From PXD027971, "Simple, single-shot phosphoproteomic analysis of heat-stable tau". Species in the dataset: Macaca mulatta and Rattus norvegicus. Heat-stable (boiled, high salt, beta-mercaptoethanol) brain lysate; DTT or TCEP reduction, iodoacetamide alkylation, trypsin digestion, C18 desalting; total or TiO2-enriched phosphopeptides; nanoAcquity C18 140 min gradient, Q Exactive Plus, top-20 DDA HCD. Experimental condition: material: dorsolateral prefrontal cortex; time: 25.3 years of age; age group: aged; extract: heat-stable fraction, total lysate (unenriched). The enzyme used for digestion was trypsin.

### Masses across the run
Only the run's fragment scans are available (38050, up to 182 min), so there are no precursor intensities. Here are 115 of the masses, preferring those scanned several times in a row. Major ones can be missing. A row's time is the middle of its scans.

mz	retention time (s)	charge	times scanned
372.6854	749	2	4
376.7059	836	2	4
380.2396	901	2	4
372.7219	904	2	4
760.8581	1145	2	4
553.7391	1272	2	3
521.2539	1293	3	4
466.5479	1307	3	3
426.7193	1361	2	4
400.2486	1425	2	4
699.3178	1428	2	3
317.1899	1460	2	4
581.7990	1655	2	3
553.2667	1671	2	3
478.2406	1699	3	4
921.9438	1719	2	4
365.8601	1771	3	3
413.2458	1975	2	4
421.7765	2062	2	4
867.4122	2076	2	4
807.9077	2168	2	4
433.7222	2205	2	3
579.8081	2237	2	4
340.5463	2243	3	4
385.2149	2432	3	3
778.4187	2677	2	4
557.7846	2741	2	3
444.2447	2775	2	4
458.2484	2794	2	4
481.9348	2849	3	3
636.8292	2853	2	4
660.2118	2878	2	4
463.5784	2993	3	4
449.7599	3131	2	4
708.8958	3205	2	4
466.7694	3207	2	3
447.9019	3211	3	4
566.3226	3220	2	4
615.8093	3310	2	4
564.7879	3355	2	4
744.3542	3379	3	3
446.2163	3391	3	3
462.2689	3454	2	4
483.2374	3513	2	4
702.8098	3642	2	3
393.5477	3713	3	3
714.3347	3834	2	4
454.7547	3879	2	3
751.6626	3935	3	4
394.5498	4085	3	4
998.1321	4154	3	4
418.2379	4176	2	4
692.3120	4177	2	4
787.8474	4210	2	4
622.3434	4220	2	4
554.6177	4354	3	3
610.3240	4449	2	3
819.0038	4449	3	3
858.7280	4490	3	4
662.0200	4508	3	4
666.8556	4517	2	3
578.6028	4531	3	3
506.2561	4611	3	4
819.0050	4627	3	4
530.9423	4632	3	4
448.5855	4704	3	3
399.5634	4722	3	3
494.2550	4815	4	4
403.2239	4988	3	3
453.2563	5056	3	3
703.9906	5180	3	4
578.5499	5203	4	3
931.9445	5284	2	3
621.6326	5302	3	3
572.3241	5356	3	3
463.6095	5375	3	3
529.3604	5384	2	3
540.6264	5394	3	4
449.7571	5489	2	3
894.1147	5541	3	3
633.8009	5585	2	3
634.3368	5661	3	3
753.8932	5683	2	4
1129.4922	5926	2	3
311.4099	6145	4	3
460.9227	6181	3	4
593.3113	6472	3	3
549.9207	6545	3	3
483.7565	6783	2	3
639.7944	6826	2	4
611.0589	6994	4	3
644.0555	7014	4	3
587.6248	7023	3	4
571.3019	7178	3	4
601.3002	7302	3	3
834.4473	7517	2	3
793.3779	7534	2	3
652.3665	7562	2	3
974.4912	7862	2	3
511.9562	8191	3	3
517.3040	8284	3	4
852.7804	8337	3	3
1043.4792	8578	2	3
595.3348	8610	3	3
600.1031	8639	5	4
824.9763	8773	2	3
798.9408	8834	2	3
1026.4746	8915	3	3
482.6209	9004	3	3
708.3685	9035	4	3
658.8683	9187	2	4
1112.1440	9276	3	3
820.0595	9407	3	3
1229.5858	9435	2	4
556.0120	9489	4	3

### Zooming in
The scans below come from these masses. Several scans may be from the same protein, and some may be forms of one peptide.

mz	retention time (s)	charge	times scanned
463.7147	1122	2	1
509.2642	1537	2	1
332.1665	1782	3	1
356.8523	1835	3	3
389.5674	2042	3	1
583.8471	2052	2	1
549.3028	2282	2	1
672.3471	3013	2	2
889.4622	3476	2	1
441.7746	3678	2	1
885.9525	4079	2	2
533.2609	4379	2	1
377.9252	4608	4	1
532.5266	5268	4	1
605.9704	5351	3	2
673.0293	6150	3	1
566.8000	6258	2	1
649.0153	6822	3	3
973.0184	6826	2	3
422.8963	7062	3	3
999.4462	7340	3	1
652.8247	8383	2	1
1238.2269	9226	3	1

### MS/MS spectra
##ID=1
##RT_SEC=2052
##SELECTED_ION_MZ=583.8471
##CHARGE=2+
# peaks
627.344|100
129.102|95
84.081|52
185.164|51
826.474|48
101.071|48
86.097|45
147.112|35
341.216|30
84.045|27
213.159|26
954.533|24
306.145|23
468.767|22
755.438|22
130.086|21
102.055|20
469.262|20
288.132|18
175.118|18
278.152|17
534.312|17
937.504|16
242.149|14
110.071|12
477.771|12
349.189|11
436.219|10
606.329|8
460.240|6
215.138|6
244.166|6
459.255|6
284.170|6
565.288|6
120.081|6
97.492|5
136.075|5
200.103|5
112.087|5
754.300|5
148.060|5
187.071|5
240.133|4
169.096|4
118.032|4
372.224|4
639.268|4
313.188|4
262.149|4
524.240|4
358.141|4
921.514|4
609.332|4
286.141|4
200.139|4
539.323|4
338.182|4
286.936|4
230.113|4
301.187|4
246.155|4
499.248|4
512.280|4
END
Best candidate: VLQAKPASGPAK
Confidence: confident
Protein: Treacle ribosome biogenesis factor 1 (TCOF1, A0A5F8AIZ1)
Assigned peaks: {"imm. Q-NH3": 84.045, "imm. K-NH3": 84.081, "imm. L/I": 86.097, "imm. Q": 101.071, "y1-H2O": 129.102, "y1-NH3": 130.086, "y1": 147.112, "int. PA": 169.096, "a2": 185.164, "int. QA": 200.103, "y2-H2O": 200.139, "b2": 213.159, "int. LQ": 242.149, "int. LQA": 313.188, "b3": 341.216, "y4": 372.224, "y5": 459.255, "y10-H2O++": 468.767, "y10-NH3++": 469.262, "y10++": 477.771, "y6-H2O": 512.280, "y11++": 534.312, "y7-H2O": 609.332, "y7": 627.344, "y8": 755.438, "y9": 826.474, "y10-NH3": 937.504, "y10": 954.533}

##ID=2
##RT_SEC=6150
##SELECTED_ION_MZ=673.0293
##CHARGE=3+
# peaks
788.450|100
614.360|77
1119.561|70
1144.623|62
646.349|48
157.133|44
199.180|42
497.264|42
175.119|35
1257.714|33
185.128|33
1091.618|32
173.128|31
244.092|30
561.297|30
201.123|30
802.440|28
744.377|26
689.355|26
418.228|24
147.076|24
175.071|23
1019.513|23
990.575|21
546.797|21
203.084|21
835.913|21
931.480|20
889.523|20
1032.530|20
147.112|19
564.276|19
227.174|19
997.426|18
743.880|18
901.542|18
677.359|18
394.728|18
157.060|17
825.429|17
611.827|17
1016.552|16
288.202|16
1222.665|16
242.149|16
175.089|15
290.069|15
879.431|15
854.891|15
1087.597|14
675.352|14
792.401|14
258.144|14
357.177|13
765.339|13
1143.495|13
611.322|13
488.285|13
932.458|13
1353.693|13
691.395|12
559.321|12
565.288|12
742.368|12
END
Best candidate: LASTNSSVLGADLPSSLKEK
Confidence: probable
Protein: Treacle ribosome biogenesis factor 1 (TCOF1, A0A5F8AIZ1)
Assigned peaks: {"y1": 147.112, "a2": 157.133, "b2": 185.128, "int. LGA": 242.149, "int. GAD": 244.092, "y2-H2O": 258.144, "int. LGAD": 357.177, "y7++": 394.728, "y6": 691.395, "b8-H2O": 742.368, "y7": 788.450, "y8": 901.542, "y9": 1016.552, "y10": 1087.597, "y11": 1144.623, "y12": 1257.714}

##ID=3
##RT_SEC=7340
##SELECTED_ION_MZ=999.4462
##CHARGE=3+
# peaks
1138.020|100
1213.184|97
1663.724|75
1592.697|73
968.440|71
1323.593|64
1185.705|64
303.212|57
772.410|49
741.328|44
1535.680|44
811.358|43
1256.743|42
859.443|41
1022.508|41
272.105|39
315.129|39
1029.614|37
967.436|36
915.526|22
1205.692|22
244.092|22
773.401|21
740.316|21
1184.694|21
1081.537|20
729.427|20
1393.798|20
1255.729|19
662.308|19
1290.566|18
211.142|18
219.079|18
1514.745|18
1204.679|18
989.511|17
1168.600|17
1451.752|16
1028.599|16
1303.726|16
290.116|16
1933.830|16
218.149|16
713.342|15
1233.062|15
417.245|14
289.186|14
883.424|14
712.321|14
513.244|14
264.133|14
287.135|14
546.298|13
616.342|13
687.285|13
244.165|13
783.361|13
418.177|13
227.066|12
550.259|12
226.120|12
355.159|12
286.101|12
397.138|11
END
Best candidate: MSAQDSTPIMNGVAGPDGEDYSPWADRK as its M+1 isotope
Confidence: probable
Protein: BAR/IMD domain-containing adapter protein 2 (EGK_09078, G7NH84)
Assigned peaks: {"b2": 219.079, "int. AGP": 226.120, "b3-H2O": 272.105, "int. SAQ": 287.135, "b3": 290.116, "y2": 303.212, "int. AQD": 315.129, "b4": 418.177, "y11++": 662.308, "y6": 772.410, "y7": 859.443, "y18++": 967.436, "y8": 1022.508, "y21++": 1138.020, "y11": 1323.593, "y13": 1535.680, "y14": 1592.697, "y15": 1663.724, "y18": 1933.830}

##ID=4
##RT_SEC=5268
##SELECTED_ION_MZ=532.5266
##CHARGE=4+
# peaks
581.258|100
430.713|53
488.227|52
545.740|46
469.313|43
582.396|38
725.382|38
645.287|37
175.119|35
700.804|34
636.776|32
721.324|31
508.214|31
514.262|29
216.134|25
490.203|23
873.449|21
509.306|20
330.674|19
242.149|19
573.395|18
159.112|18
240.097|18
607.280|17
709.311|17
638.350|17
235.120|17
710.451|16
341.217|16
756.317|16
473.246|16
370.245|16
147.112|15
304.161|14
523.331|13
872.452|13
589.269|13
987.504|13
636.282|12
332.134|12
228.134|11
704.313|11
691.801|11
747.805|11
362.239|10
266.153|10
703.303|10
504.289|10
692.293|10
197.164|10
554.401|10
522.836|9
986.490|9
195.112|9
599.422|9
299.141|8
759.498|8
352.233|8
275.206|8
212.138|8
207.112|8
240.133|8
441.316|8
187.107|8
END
Best candidate: KIQVLQQQADDAEERAER
Confidence: confident
Protein: Tropomyosin alpha-3 chain isoform 4 (TPM3, H9EN02)
Assigned peaks: {"y1": 175.119, "int. QV": 228.134, "int. IQ": 242.149, "y4++": 266.153, "y2": 304.161, "y5++": 330.674, "int. IQV": 341.217, "b3-H2O": 352.233, "b3": 370.245, "y7++": 430.713, "a4": 441.316, "b4": 469.313, "y8++": 488.227, "y9++": 545.740, "a5": 554.401, "y10++": 581.258, "b5": 582.396, "y11-H2O++": 636.282, "y11-NH3++": 636.776, "y11++": 645.287, "y12-NH3++": 700.804, "y12++": 709.311, "b6": 710.451}
Probably mixed in: HPDASVNFSEFSKK, 3+, precursor 531.59. Ions: y1 147.112, b2 235.120, y2 275.206, y3 362.239, b5 508.214, y4 509.306, b6 607.280, y5 638.350, b7 721.324, y6 725.382, y7 872.452, y8 986.490

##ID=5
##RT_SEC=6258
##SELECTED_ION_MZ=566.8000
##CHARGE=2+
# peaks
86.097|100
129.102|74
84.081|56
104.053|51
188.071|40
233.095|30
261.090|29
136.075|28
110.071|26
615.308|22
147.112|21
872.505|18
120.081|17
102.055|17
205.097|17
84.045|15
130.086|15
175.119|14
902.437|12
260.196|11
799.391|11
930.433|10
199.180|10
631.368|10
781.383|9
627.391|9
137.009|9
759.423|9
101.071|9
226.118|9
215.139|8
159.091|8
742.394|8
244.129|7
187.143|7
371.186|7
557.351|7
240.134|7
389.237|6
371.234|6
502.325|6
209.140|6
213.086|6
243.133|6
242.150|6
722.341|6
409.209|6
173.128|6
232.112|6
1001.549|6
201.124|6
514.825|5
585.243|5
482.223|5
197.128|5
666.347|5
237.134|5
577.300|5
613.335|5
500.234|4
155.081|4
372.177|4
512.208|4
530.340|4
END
Best candidate: MELQEIQ[+0.9840]LK
Confidence: possible
Competing matches: MEIQEIQ[+0.9840]LK (possible)
Protein: Tropomyosin alpha-3 chain isoform 4 (TPM3, H9EN02) (or a close relative)
Assigned peaks, assuming the first: {"imm. E-H2O": 84.045, "imm. K-NH3": 84.081, "imm. L/I": 86.097, "imm. Q": 101.071, "imm. E": 102.055, "imm. M": 104.053, "y1-H2O": 129.102, "y1-NH3": 130.086, "y1": 147.112, "a2": 233.095, "y2": 260.196, "b2": 261.090, "int. EIQ[+0.9840]": 372.177, "y3": 389.237, "int. ELQE": 500.234, "y4": 502.325, "y5": 631.368, "y6-NH3": 742.394, "y6": 759.423, "y7": 872.505, "y8": 1001.549}

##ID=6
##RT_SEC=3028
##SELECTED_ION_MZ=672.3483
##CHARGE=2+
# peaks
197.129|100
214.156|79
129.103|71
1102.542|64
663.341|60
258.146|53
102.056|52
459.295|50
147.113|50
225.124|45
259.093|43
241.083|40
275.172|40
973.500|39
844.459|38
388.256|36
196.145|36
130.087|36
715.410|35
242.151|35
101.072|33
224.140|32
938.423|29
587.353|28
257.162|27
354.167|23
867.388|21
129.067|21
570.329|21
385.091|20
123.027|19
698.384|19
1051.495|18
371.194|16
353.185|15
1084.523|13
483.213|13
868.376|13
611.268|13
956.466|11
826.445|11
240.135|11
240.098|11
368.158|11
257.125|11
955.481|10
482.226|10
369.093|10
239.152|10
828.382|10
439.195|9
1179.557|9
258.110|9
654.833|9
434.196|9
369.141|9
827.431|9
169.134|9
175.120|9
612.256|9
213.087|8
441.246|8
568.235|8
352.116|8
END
Best candidate: QLEEEQQALQK
Confidence: probable
Protein: Tropomyosin 2 (TPM2, F7GSX6)
Assigned peaks: {"a1": 101.072, "imm. E": 102.056, "y1-H2O": 129.103, "y1-NH3": 130.087, "y1": 147.113, "a2": 214.156, "b2-H2O": 224.140, "b2-NH3": 225.124, "int. EQ-H2O": 240.098, "int. EE-H2O": 241.083, "b2": 242.151, "int. QQ": 257.125, "y2-H2O": 257.162, "int. EQ": 258.110, "y2-NH3": 258.146, "int. EE": 259.093, "y2": 275.172, "b3-H2O": 353.185, "b3-NH3": 354.167, "b3": 371.194, "y3": 388.256, "int. QQAL": 441.246, "y4": 459.295, "b4-H2O": 482.226, "b4-NH3": 483.213, "y5-NH3": 570.329, "y5": 587.353, "b5-H2O": 611.268, "b5-NH3": 612.256, "prec-H2O++": 663.341, "y6-NH3": 698.384, "y6": 715.410, "y7-H2O": 826.445, "y7-NH3": 827.431, "y7": 844.459, "b7-H2O": 867.388, "b7-NH3": 868.376, "b8-H2O": 938.423, "y8-H2O": 955.481, "y8-NH3": 956.466, "y8": 973.500, "y9-H2O": 1084.523, "y9": 1102.542}

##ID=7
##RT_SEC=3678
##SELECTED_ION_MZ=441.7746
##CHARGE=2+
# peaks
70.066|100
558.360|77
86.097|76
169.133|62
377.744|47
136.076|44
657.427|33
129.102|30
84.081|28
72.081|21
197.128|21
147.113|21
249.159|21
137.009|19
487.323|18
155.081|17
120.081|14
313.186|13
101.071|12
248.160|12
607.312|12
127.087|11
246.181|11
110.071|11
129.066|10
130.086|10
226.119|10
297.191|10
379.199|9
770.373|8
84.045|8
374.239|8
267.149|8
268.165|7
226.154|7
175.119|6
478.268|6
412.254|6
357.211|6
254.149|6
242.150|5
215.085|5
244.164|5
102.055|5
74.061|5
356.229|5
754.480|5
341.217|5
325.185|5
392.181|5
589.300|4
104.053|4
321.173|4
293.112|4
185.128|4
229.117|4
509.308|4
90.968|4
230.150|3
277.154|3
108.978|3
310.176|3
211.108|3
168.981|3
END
Best candidate: AGPVAIQVK
Confidence: confident
Protein: Treacle ribosome biogenesis factor 1 (TCOF1, A0A5F8AIZ1)
Assigned peaks: {"imm. P": 70.066, "imm. V": 72.081, "imm. Q-NH3": 84.045, "imm. K-NH3": 84.081, "imm. L/I": 86.097, "a2": 101.071, "int. GP-CO": 127.087, "b2": 129.066, "y1-H2O": 129.102, "y1-NH3": 130.086, "y1": 147.113, "int. GP": 155.081, "int. PV-CO": 169.133, "int. AI": 185.128, "int. PV": 197.128, "b3": 226.119, "int. IQ": 242.150, "y4++": 244.164, "y2": 246.181, "int. GPV": 254.149, "int. PVA": 268.165, "a4": 297.191, "int. AIQ": 313.186, "b4": 325.185, "int. IQV": 341.217, "y3-H2O": 356.229, "y3-NH3": 357.211, "y3": 374.239, "y7++": 377.744, "int. VAIQ": 412.254, "y4": 487.323, "b6": 509.308, "y5": 558.360, "y6": 657.427, "y7": 754.480}
Probably mixed in: LYEVMTK, 2+, precursor 442.23. Ions: y2 248.160, b2 277.154, y3 379.199, y4 478.268, y5 607.312, y6 770.373

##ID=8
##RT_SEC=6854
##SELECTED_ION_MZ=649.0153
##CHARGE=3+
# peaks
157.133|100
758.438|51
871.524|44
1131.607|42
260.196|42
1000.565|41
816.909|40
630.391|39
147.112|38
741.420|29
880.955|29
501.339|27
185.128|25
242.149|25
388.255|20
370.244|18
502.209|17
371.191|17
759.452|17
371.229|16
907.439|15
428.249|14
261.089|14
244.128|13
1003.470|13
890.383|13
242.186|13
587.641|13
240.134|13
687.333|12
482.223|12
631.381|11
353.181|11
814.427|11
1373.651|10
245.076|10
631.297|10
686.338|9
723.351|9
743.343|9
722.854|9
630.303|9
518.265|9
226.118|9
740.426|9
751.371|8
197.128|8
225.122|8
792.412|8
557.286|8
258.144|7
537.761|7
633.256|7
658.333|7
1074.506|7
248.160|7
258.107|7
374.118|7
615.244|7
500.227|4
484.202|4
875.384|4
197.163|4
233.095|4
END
Best candidate: ALKDEEKMELQEIQLK
Confidence: confident
Protein: Tropomyosin alpha-3 chain isoform 4 (TPM3, H9EN02)
Assigned peaks: {"y1": 147.112, "a2": 157.133, "b2": 185.128, "int. ME-CO": 233.095, "int. EK-H2O": 240.134, "int. LQ": 242.149, "y2-H2O": 242.186, "int. KD": 244.128, "int. DE": 245.076, "int. QE": 258.107, "int. EK": 258.144, "y2": 260.196, "int. ME": 261.089, "int. ELQ-H2O": 353.181, "y3-H2O": 370.244, "int. ELQ": 371.191, "y3-NH3": 371.229, "int. DEE": 374.118, "y3": 388.255, "b4": 428.249, "y4": 501.339, "b9++": 537.761, "b5": 557.286, "y14+++": 587.641, "b11++": 658.333, "b6": 686.338, "b12++": 722.854, "b12++ iso1": 723.351, "y6-H2O": 740.426, "y6-NH3": 741.420, "y6": 758.438, "b7": 814.427, "y13++": 816.909, "y7": 871.524, "y14++": 880.955, "y8": 1000.565, "b9": 1074.506, "y9": 1131.607}

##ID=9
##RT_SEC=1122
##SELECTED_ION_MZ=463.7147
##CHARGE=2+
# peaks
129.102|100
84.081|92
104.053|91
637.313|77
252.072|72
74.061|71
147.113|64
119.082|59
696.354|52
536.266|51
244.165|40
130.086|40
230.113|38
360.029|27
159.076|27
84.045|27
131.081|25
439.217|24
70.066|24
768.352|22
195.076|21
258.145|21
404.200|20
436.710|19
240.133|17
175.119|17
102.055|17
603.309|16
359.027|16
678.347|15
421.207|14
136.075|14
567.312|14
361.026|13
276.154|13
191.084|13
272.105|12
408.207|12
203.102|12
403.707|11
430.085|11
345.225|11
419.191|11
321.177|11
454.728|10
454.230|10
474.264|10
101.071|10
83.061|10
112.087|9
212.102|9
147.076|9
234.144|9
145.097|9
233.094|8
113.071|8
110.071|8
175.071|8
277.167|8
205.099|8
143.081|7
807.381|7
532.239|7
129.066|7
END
Best candidate: ASMTGASSSK
Confidence: confident
Protein: Treacle ribosome biogenesis factor 1 (TCOF1, A0A5F8AIZ1)
Assigned peaks: {"imm. T": 74.061, "imm. K-NH3": 84.081, "imm. M": 104.053, "y1-H2O": 129.102, "y1-NH3": 130.086, "a2": 131.081, "y1": 147.113, "b2": 159.076, "int. TGA-H2O": 212.102, "int. TGA": 230.113, "y2": 234.144, "b3-H2O": 272.105, "y3": 321.177, "y4": 408.207, "y9-H2O++": 419.191, "y6": 536.266, "y7": 637.313, "y8": 768.352}

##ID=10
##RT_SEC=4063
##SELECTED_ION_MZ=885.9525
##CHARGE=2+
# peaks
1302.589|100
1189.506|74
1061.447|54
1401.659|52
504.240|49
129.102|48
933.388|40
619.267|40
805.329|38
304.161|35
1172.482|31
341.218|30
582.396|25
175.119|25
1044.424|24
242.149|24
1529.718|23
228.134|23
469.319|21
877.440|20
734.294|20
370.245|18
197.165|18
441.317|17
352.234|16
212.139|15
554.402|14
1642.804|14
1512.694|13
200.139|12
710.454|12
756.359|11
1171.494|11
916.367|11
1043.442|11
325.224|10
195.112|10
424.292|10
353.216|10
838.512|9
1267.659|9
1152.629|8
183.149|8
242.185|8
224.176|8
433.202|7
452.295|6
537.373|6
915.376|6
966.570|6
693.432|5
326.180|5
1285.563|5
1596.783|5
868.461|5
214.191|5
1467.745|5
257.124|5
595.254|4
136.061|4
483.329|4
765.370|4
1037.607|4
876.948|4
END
Relative to scan 4, this peptide measures about 356.19 Da lighter. Recurring here: scan 4's b3, b5, b6, y1 and y2.
Best candidate: KIQVLQQQADDAEER
Confidence: confident
Protein: Tropomyosin alpha-3 chain isoform 4 (TPM3, H9EN02)
Assigned peaks: {"y1": 175.119, "int. QV-CO": 200.139, "a2": 214.191, "b2-H2O": 224.176, "int. QV": 228.134, "int. IQ": 242.149, "b2": 242.185, "int. QQ": 257.124, "y2": 304.161, "int. IQV": 341.218, "b3-H2O": 352.234, "b3-NH3": 353.216, "b3": 370.245, "y3": 433.202, "y4": 504.240, "a5": 554.402, "b5": 582.396, "y10++": 595.254, "y5": 619.267, "b6-NH3": 693.432, "b6": 710.454, "y6": 734.294, "y13-H2O++": 756.359, "y7": 805.329, "b7": 838.512, "prec-H2O++": 876.948, "prec-NH3++": 877.440, "y8-H2O": 915.376, "y8-NH3": 916.367, "y8": 933.388, "b8": 966.570, "b9": 1037.607, "y9-H2O": 1043.442, "y9-NH3": 1044.424, "y9": 1061.447, "b10": 1152.629, "y10-H2O": 1171.494, "y10-NH3": 1172.482, "y10": 1189.506, "b11": 1267.659, "y11-NH3": 1285.563, "y11": 1302.589, "y12": 1401.659, "b13": 1467.745, "y13-NH3": 1512.694, "y13": 1529.718, "b14": 1596.783, "y14": 1642.804}

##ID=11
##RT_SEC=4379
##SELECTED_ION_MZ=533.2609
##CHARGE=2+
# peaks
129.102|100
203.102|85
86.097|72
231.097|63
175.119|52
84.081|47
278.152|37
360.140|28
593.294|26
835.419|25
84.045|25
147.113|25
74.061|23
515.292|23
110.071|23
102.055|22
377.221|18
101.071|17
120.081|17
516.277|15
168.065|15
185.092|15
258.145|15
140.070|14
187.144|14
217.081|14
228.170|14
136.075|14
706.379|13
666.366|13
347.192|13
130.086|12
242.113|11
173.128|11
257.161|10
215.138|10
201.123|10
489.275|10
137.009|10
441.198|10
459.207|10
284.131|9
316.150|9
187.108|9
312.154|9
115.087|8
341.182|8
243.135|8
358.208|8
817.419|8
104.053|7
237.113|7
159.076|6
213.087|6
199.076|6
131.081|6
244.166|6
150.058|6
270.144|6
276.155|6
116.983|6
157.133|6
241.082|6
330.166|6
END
Best candidate: TEEISEVKM
Confidence: confident
Protein: Amyloid-beta A4 protein (EGK_13348, A0A8J8XRV9)
Assigned peaks: {"a1": 74.061, "imm. E-H2O": 84.045, "imm. K-NH3": 84.081, "imm. L/I": 86.097, "imm. E": 102.055, "imm. M": 104.053, "y1": 150.058, "a2": 203.102, "b2-H2O": 213.087, "b2": 231.097, "y2": 278.152, "int. EIS-H2O": 312.154, "int. SEV": 316.150, "int. EIS": 330.166, "b3": 360.140, "y3": 377.221, "int. EEIS": 459.207, "y5": 593.294, "y6": 706.379, "y7": 835.419}

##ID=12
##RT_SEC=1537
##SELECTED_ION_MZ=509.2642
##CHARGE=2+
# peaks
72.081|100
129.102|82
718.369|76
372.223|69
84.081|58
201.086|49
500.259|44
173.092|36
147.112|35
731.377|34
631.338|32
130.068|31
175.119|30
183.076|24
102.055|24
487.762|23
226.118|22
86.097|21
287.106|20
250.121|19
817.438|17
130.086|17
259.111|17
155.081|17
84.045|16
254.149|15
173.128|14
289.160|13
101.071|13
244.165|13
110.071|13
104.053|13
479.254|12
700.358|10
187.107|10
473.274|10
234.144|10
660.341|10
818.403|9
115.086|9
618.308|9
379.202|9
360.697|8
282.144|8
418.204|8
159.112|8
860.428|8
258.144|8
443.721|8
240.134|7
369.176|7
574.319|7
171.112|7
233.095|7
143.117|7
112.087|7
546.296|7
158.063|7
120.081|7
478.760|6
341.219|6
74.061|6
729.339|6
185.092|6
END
Best candidate: EAVSGTTPQK
Confidence: confident
Protein: Treacle ribosome biogenesis factor 1 (TCOF1, A0A5F8AIZ1)
Assigned peaks: {"imm. V": 72.081, "imm. T": 74.061, "imm. E-H2O": 84.045, "imm. K-NH3": 84.081, "imm. Q": 101.071, "a1": 102.055, "y1-H2O": 129.102, "y1-NH3": 130.086, "int. AV-CO": 143.117, "y1": 147.112, "int. VS-CO": 159.112, "int. AV": 171.112, "a2": 173.092, "b2-H2O": 183.076, "int. VS": 187.107, "b2": 201.086, "int. PQ": 226.118, "y2-NH3": 258.144, "b3-H2O": 282.144, "b4-H2O": 369.176, "y3": 372.223, "y4": 473.274, "prec-H2O++": 500.259, "y5": 574.319, "y6": 631.338, "y7-H2O": 700.358, "y7": 718.369, "y8": 817.438}

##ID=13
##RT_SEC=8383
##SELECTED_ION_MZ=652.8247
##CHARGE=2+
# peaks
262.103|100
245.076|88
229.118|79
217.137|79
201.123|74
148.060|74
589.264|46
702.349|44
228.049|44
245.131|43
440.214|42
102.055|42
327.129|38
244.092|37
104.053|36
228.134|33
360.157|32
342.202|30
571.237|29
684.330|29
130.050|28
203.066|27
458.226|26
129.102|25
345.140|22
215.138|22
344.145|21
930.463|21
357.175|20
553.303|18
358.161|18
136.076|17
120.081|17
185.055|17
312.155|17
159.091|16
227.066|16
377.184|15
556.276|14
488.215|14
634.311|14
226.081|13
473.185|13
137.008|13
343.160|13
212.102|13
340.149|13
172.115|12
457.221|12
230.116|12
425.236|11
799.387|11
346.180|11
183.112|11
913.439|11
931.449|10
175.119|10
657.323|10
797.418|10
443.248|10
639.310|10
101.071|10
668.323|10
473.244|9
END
Best candidate: MLDQTLLDLNE
Confidence: confident
Protein: Tropomyosin alpha-3 chain isoform 4 (TPM3, H9EN02)
Assigned peaks: {"imm. Q": 101.071, "imm. E": 102.055, "imm. M": 104.053, "y1-H2O": 130.050, "y1": 148.060, "int. LD-CO": 201.123, "int. TL": 215.138, "a2": 217.137, "int. LN": 228.134, "int. LD": 229.118, "y2-H2O": 244.092, "y2-NH3": 245.076, "b2": 245.131, "y2": 262.103, "int. DQT-H2O": 327.129, "int. LLD": 342.202, "int. DLN": 343.160, "int. DQT": 345.140, "y3-H2O": 357.175, "y3-NH3": 358.161, "b3": 360.157, "int. TLLD": 443.248, "int. LDQT": 458.226, "y4-NH3": 473.185, "b4": 488.215, "b5": 589.264, "b6-H2O": 684.330, "b6": 702.349, "b7-H2O": 797.418, "b8-NH3": 913.439, "b8": 930.463}

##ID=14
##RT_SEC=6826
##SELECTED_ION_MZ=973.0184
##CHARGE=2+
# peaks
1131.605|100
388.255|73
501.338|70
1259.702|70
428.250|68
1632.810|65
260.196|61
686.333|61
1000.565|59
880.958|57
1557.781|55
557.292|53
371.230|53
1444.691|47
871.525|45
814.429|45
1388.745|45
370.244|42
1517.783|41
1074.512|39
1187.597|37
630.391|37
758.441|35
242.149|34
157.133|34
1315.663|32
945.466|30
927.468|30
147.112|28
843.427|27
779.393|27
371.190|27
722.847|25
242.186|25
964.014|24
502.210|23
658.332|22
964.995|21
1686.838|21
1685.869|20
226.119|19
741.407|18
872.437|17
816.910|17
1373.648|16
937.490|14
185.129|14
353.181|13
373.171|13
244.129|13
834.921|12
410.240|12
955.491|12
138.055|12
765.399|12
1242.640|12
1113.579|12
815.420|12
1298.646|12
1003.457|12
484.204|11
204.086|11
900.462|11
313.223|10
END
The same neutral mass as scan 8, in a different charge state and at about the same time. Recurring here: scan 8's y3, y4, y6, y7, y8, y9, y13++ and y14++.
Best candidate: ALKDEEKMELQEIQLK
Confidence: confident
Protein: Tropomyosin alpha-3 chain isoform 4 (TPM3, H9EN02)
Assigned peaks: {"y1": 147.112, "a2": 157.133, "b2": 185.129, "int. LQ": 242.149, "y2-H2O": 242.186, "int. KD": 244.129, "y2": 260.196, "b3": 313.223, "int. ELQ-H2O": 353.181, "y3-H2O": 370.244, "int. ELQ": 371.190, "y3-NH3": 371.230, "int. KDE": 373.171, "y3": 388.255, "b4-H2O": 410.240, "b4": 428.250, "y4": 501.338, "int. KDEE": 502.210, "b5": 557.292, "b11++": 658.332, "b6": 686.333, "b12++": 722.847, "y6-NH3": 741.407, "y6": 758.441, "b13++": 779.393, "b7": 814.429, "y13++": 816.910, "b14++": 843.427, "y7": 871.525, "y14-NH3++": 872.437, "y14++": 880.958, "b8-H2O": 927.468, "b8": 945.466, "prec-H2O++": 964.014, "y8": 1000.565, "b9": 1074.512, "y9": 1131.605, "b10": 1187.597, "y10": 1259.702, "b11": 1315.663, "y11": 1388.745, "b12": 1444.691, "y12": 1517.783, "b13": 1557.781, "y13": 1632.810}

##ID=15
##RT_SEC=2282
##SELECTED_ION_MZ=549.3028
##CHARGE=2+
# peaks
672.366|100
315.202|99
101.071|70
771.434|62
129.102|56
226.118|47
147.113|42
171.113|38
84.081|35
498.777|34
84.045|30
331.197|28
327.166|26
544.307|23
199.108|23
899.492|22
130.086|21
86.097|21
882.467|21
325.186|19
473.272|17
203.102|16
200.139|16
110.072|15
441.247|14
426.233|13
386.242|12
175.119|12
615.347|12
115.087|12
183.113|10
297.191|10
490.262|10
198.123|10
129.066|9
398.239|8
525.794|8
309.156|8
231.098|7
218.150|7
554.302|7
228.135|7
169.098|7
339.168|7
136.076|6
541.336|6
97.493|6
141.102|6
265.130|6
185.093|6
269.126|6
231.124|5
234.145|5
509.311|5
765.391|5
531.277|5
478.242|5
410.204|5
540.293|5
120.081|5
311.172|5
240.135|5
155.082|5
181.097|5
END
Best candidate: TPQVGAASAPAK
Confidence: confident
Protein: Treacle ribosome biogenesis factor 1 (TCOF1, A0A5F8AIZ1)
Assigned peaks: {"imm. Q-NH3": 84.045, "imm. K-NH3": 84.081, "imm. Q": 101.071, "int. GA": 129.066, "y1-H2O": 129.102, "y1-NH3": 130.086, "int. AP-CO": 141.102, "y1": 147.113, "int. AP": 169.098, "a2": 171.113, "b2-H2O": 181.097, "int. PQ-CO": 198.123, "b2": 199.108, "y2-H2O": 200.139, "y2": 218.150, "int. PQ": 226.118, "int. QV": 228.135, "int. APA": 240.135, "y3-H2O": 297.191, "b3-H2O": 309.156, "y3": 315.202, "int. PQV": 325.186, "b3": 327.166, "y4": 386.242, "a4": 398.239, "b4": 426.233, "y10-H2O++": 441.247, "y5": 473.272, "y11-NH3++": 490.262, "y11++": 498.777, "prec-H2O++": 540.293, "y6": 544.307, "y7": 615.347, "y8": 672.366, "b9-H2O": 765.391, "y9": 771.434, "y10-NH3": 882.467, "y10": 899.492}

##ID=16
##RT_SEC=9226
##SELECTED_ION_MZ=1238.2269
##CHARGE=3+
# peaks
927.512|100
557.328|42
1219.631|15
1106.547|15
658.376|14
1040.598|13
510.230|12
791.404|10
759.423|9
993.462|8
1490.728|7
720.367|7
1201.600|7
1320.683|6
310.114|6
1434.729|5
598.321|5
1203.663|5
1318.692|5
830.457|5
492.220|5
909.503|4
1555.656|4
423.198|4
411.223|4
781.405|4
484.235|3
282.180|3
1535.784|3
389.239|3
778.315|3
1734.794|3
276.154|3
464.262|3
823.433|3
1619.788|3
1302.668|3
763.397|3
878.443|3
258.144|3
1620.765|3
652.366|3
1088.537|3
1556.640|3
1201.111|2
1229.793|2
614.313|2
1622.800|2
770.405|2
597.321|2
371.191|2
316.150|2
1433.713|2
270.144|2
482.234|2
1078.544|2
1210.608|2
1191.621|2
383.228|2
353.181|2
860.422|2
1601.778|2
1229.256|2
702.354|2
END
Best candidate: unknown

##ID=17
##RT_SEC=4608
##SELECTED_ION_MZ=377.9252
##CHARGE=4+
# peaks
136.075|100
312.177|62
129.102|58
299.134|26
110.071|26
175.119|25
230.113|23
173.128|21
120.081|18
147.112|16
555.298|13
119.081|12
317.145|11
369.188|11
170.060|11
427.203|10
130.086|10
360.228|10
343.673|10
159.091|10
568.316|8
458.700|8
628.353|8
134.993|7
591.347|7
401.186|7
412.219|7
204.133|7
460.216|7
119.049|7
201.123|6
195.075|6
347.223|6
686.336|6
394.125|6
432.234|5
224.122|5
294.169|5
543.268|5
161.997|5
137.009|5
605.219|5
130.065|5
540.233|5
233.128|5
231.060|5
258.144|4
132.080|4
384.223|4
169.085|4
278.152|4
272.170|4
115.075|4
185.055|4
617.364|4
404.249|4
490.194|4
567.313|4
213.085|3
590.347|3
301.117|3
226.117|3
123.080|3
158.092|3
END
Best candidate: TQSIYDDMKN[+0.9840]HR
Confidence: confident
Protein: Amino acid transporter (SLC1A2, F6QBZ7)
Assigned peaks: {"imm. H": 110.071, "imm. Y": 136.075, "y1-NH3": 158.092, "int. SI-CO": 173.128, "y1": 175.119, "int. SI": 201.123, "b2-NH3": 213.085, "b2": 230.113, "int. DD": 231.060, "y4++": 278.152, "y2-H2O": 294.169, "b3-H2O": 299.134, "y2": 312.177, "b3": 317.145, "y5++": 343.673, "int. YDD": 394.125, "y6++": 401.186, "b4-H2O": 412.219, "y3": 427.203, "y7++": 458.700, "int. DDMK": 490.194, "y8++": 540.233, "y4": 555.298, "y5": 686.336}

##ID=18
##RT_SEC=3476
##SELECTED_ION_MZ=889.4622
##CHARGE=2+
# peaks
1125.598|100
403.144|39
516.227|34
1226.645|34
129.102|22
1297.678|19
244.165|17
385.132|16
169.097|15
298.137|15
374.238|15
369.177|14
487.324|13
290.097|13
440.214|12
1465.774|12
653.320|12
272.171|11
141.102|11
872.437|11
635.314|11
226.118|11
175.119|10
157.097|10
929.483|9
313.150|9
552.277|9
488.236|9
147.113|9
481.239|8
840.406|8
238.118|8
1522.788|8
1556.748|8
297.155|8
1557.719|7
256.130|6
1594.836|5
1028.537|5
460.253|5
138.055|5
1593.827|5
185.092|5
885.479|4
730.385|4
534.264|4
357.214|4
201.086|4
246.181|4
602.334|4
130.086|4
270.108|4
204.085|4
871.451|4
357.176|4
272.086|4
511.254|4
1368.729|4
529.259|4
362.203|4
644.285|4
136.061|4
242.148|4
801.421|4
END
Best candidate: SPAGPAATPVQAQAASTPR
Confidence: confident
Protein: Treacle ribosome biogenesis factor 1 (TCOF1, A0A5F8AIZ1)
Assigned peaks: {"int. PA-CO": 141.102, "a2": 157.097, "int. PA": 169.097, "y1": 175.119, "b2": 185.092, "int. PAG": 226.118, "b3-H2O": 238.118, "b3": 256.130, "y2": 272.171, "int. AGPA": 297.155, "b4": 313.150, "int. ASTP": 357.176, "y4": 460.253, "b6": 481.239, "b7-H2O": 534.264, "b7": 552.277, "y6": 602.334, "b8-H2O": 635.314, "b8": 653.320, "y7": 730.385, "y8": 801.421, "y9": 929.483, "y10": 1028.537, "y11": 1125.598, "y12": 1226.645, "y13": 1297.678, "y14": 1368.729, "y15": 1465.774, "y16": 1522.788, "y17": 1593.827, "y17 iso1": 1594.836}

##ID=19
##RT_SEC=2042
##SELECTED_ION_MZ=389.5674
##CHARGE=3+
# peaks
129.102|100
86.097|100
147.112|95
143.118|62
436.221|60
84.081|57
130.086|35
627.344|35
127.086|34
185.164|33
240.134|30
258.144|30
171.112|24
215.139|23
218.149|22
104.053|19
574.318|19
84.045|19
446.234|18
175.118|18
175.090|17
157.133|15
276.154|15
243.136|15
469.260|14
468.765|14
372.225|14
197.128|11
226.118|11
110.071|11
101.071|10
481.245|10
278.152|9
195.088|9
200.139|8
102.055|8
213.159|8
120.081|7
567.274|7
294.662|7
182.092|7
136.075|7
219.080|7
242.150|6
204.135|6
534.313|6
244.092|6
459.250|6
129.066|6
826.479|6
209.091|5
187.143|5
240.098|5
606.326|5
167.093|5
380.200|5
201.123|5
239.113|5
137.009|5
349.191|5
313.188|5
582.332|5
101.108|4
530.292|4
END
The same neutral mass as scan 1, in a different charge state and at about the same time. The peaks in common include scan 1's b2, y1, y4, y7, y9 and y11++.
Best candidate: VLQAKPASGPAK
Confidence: confident
Protein: Treacle ribosome biogenesis factor 1 (TCOF1, A0A5F8AIZ1)
Assigned peaks: {"imm. Q-NH3": 84.045, "imm. K-NH3": 84.081, "imm. L/I": 86.097, "imm. Q": 101.071, "imm. K": 101.108, "y1-H2O": 129.102, "y1-NH3": 130.086, "y1": 147.112, "a2": 185.164, "y2-H2O": 200.139, "y2-NH3": 201.123, "b2": 213.159, "y2": 218.149, "int. GPA": 226.118, "int. LQA": 313.188, "y4": 372.225, "y10-H2O++": 468.765, "y10-NH3++": 469.260, "y6": 530.292, "y11++": 534.313, "y7": 627.344, "y9": 826.479}

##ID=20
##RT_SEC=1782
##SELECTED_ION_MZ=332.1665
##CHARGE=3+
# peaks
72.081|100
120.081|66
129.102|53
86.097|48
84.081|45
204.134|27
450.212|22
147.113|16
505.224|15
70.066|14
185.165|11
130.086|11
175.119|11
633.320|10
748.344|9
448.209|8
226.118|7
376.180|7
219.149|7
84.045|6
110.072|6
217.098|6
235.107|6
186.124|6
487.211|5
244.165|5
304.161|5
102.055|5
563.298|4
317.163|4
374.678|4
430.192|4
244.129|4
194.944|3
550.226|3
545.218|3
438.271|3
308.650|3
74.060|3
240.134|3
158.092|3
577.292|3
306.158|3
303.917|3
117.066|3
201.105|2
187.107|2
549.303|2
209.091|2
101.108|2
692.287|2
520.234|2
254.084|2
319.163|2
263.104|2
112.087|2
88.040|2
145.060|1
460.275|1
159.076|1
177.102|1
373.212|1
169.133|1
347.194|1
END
Best candidate: VFDKEGDGK
Confidence: confident
Protein: Myosin light chain 6B (MYL6B, A0A1D5QK52)
Assigned peaks: {"imm. V": 72.081, "y1++": 74.060, "imm. E-H2O": 84.045, "imm. K-NH3": 84.081, "imm. D": 88.040, "imm. K": 101.108, "imm. E": 102.055, "imm. F": 120.081, "y1-H2O": 129.102, "y1-NH3": 130.086, "y1": 147.113, "y2-H2O": 186.124, "y2-NH3": 187.107, "y2": 204.134, "a2": 219.149, "int. FD-CO": 235.107, "int. DK": 244.129, "int. FD": 263.104, "y6-NH3++": 308.650, "y6++": 317.163, "y3": 319.163, "y7++": 374.678, "y4": 376.180, "int. DKEG": 430.192, "y8++": 448.209, "y5-H2O": 487.211, "y5": 505.224, "y6": 633.320, "y7": 748.344}

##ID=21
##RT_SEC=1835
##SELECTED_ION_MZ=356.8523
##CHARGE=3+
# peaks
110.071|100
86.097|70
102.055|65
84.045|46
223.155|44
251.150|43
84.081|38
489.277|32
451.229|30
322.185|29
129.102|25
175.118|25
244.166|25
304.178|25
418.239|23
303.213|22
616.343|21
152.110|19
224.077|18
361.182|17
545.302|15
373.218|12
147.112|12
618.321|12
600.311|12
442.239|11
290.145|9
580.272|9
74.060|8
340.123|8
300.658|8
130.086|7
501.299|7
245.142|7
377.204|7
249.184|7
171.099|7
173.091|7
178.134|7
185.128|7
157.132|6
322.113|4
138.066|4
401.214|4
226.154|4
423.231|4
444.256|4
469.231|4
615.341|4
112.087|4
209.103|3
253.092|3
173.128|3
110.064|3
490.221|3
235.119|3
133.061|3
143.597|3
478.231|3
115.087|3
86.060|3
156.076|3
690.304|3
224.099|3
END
Best candidate: HIAEEADRK
Confidence: confident
Protein: Tropomyosin alpha-3 chain isoform 4 (TPM3, H9EN02) (or a close relative)
Assigned peaks: {"y1++": 74.060, "imm. E-H2O": 84.045, "imm. K-NH3": 84.081, "imm. L/I": 86.097, "imm. E": 102.055, "imm. H": 110.071, "imm. R-NH3": 112.087, "y1-H2O": 129.102, "y1-NH3": 130.086, "y2-NH3++": 143.597, "y1": 147.112, "y2++": 152.110, "int. IA-CO": 157.132, "int. IA": 185.128, "a2": 223.155, "y4++": 245.142, "b2": 251.150, "y5-H2O++": 300.658, "y2": 303.213, "b3-H2O": 304.178, "b3": 322.185, "y3-NH3": 401.214, "y3": 418.239, "a4": 423.231, "b4": 451.229, "y4": 489.277, "b5": 580.272, "y5-H2O": 600.311, "y5": 618.321}

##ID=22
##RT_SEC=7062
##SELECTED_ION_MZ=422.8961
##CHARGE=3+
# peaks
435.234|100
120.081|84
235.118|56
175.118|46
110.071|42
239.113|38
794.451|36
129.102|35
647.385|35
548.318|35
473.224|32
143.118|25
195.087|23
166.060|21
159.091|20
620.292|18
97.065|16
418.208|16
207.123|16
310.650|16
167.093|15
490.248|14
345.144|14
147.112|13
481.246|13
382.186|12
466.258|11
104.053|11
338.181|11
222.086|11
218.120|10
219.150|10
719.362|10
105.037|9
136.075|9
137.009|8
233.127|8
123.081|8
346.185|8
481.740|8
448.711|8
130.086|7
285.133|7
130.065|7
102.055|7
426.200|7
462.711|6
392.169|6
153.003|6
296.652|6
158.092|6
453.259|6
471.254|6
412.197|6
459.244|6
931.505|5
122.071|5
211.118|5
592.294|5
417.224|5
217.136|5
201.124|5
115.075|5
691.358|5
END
Best candidate: THPHFVIPYR
Confidence: confident
Protein: Amyloid-beta A4 protein (EGK_13348, A0A8J8XRV9)
Assigned peaks: {"imm. H": 110.071, "imm. F": 120.081, "imm. Y": 136.075, "y1-NH3": 158.092, "y1": 175.118, "int. HP-CO": 207.123, "a2": 211.118, "y3++": 218.120, "int. HP": 235.118, "b2": 239.113, "int. HF": 285.133, "b5++": 310.650, "y2": 338.181, "int. PHF": 382.186, "prec-NH3+++": 417.224, "y3-NH3": 418.208, "y3": 435.234, "y7++": 466.258, "b4": 473.224, "y4": 548.318, "a5": 592.294, "b5": 620.292, "y5": 647.385, "b6": 719.362, "y6": 794.451, "y7": 931.505}

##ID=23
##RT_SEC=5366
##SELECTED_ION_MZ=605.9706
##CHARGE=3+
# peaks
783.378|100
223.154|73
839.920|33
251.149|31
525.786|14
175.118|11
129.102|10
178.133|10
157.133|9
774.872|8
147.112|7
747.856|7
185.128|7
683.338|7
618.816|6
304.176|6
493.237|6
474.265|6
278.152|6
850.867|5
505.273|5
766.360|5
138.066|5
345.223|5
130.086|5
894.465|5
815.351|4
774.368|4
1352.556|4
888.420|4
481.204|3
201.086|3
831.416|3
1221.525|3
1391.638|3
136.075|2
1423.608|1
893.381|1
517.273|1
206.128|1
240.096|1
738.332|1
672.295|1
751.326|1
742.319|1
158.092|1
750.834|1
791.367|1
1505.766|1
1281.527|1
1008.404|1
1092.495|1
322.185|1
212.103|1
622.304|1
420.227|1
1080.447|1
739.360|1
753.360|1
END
Relative to scan 21, the neutral mass is about 747.35 Da heavier. Shared peaks include that scan's b2 and b3. Shifted by that mass, divided by the ion's charge: that scan's y1 to 894.465 (y7 here), y2++ to 525.786 (y8++ here), y4++ to 618.816 (y10++ here).
Best candidate: HIAEEADRKYEEVAR
Confidence: confident
Protein: Tropomyosin alpha-3 chain isoform 4 (TPM3, H9EN02) (or a close relative)
Assigned peaks: {"imm. Y": 136.075, "int. IA-CO": 157.133, "y1-NH3": 158.092, "y1": 175.118, "int. IA": 185.128, "int. AE": 201.086, "a2": 223.154, "b2": 251.149, "b3-H2O": 304.176, "b3": 322.185, "y3": 345.223, "y4": 474.265, "y8-NH3++": 517.273, "y8++": 525.786, "y10++": 618.816, "y11++": 683.338, "y12++": 747.856, "y13-H2O++": 774.368, "y13-NH3++": 774.872, "y13++": 783.378, "y14++": 839.920, "y7": 894.465}

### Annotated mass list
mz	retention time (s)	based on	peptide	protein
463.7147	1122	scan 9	ASMTGASSSK	TCOF1
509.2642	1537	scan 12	EAVSGTTPQK	TCOF1
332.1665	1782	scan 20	VFDKEGDGK	MYL6B
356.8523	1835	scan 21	HIAEEADRK	TPM3 (or a close relative)
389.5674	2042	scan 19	VLQAKPASGPAK	TCOF1
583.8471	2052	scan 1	VLQAKPASGPAK	TCOF1
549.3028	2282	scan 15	TPQVGAASAPAK	TCOF1
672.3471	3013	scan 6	QLEEEQQALQK	TPM2
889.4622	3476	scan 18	SPAGPAATPVQAQAASTPR	TCOF1
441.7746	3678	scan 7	AGPVAIQVK	TCOF1
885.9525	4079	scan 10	KIQVLQQQADDAEER	TPM3
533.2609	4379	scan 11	TEEISEVKM	Amyloid-beta A4 protein (A0A8J8XRV9)
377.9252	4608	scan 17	TQSIYDDMKN[+0.9840]HR	SLC1A2
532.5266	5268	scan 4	KIQVLQQQADDAEERAER	TPM3
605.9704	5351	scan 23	HIAEEADRKYEEVAR	TPM3 (or a close relative)
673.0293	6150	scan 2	LASTNSSVLGADLPSSLKEK	TCOF1
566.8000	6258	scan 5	MELQEIQ[+0.9840]LK (I or L uncertain)	TPM3 (or a close relative)
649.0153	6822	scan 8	ALKDEEKMELQEIQLK	TPM3
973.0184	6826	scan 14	ALKDEEKMELQEIQLK	TPM3
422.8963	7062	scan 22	THPHFVIPYR	Amyloid-beta A4 protein (A0A8J8XRV9)
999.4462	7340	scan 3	MSAQDSTPIMNGVAGPDGEDYSPWADRK as its M+1 isotope	BAR/IMD domain-containing adapter protein 2 (G7NH84)
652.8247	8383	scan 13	MLDQTLLDLNE	TPM3
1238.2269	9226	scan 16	unknown	-

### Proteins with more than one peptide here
- Scans 1, 2, 7, 9, 12, 15, 18 and 19: 7 peptides of Treacle ribosome biogenesis factor 1 (TCOF1, A0A5F8AIZ1). These scans cover residues 105-124, 444-455, 700-711, 717-725, 1169-1187, 1237-1246 and 1467-1476 of its 1652 residues.
- Scans 4, 5, 8, 10, 13, 14, 21 and 23: 7 peptides of Tropomyosin alpha-3 chain isoform 4 (TPM3, H9EN02). These scans cover residues 13-30, 98-113, 117-131 and 237-247 of its 248 residues. 3 of the peptides could also come from a close relative.
- Scans 11 and 22: 2 peptides of Amyloid-beta A4 protein (EGK_13348, A0A8J8XRV9). These scans cover residues 107-116 and 663-671 of its 770 residues.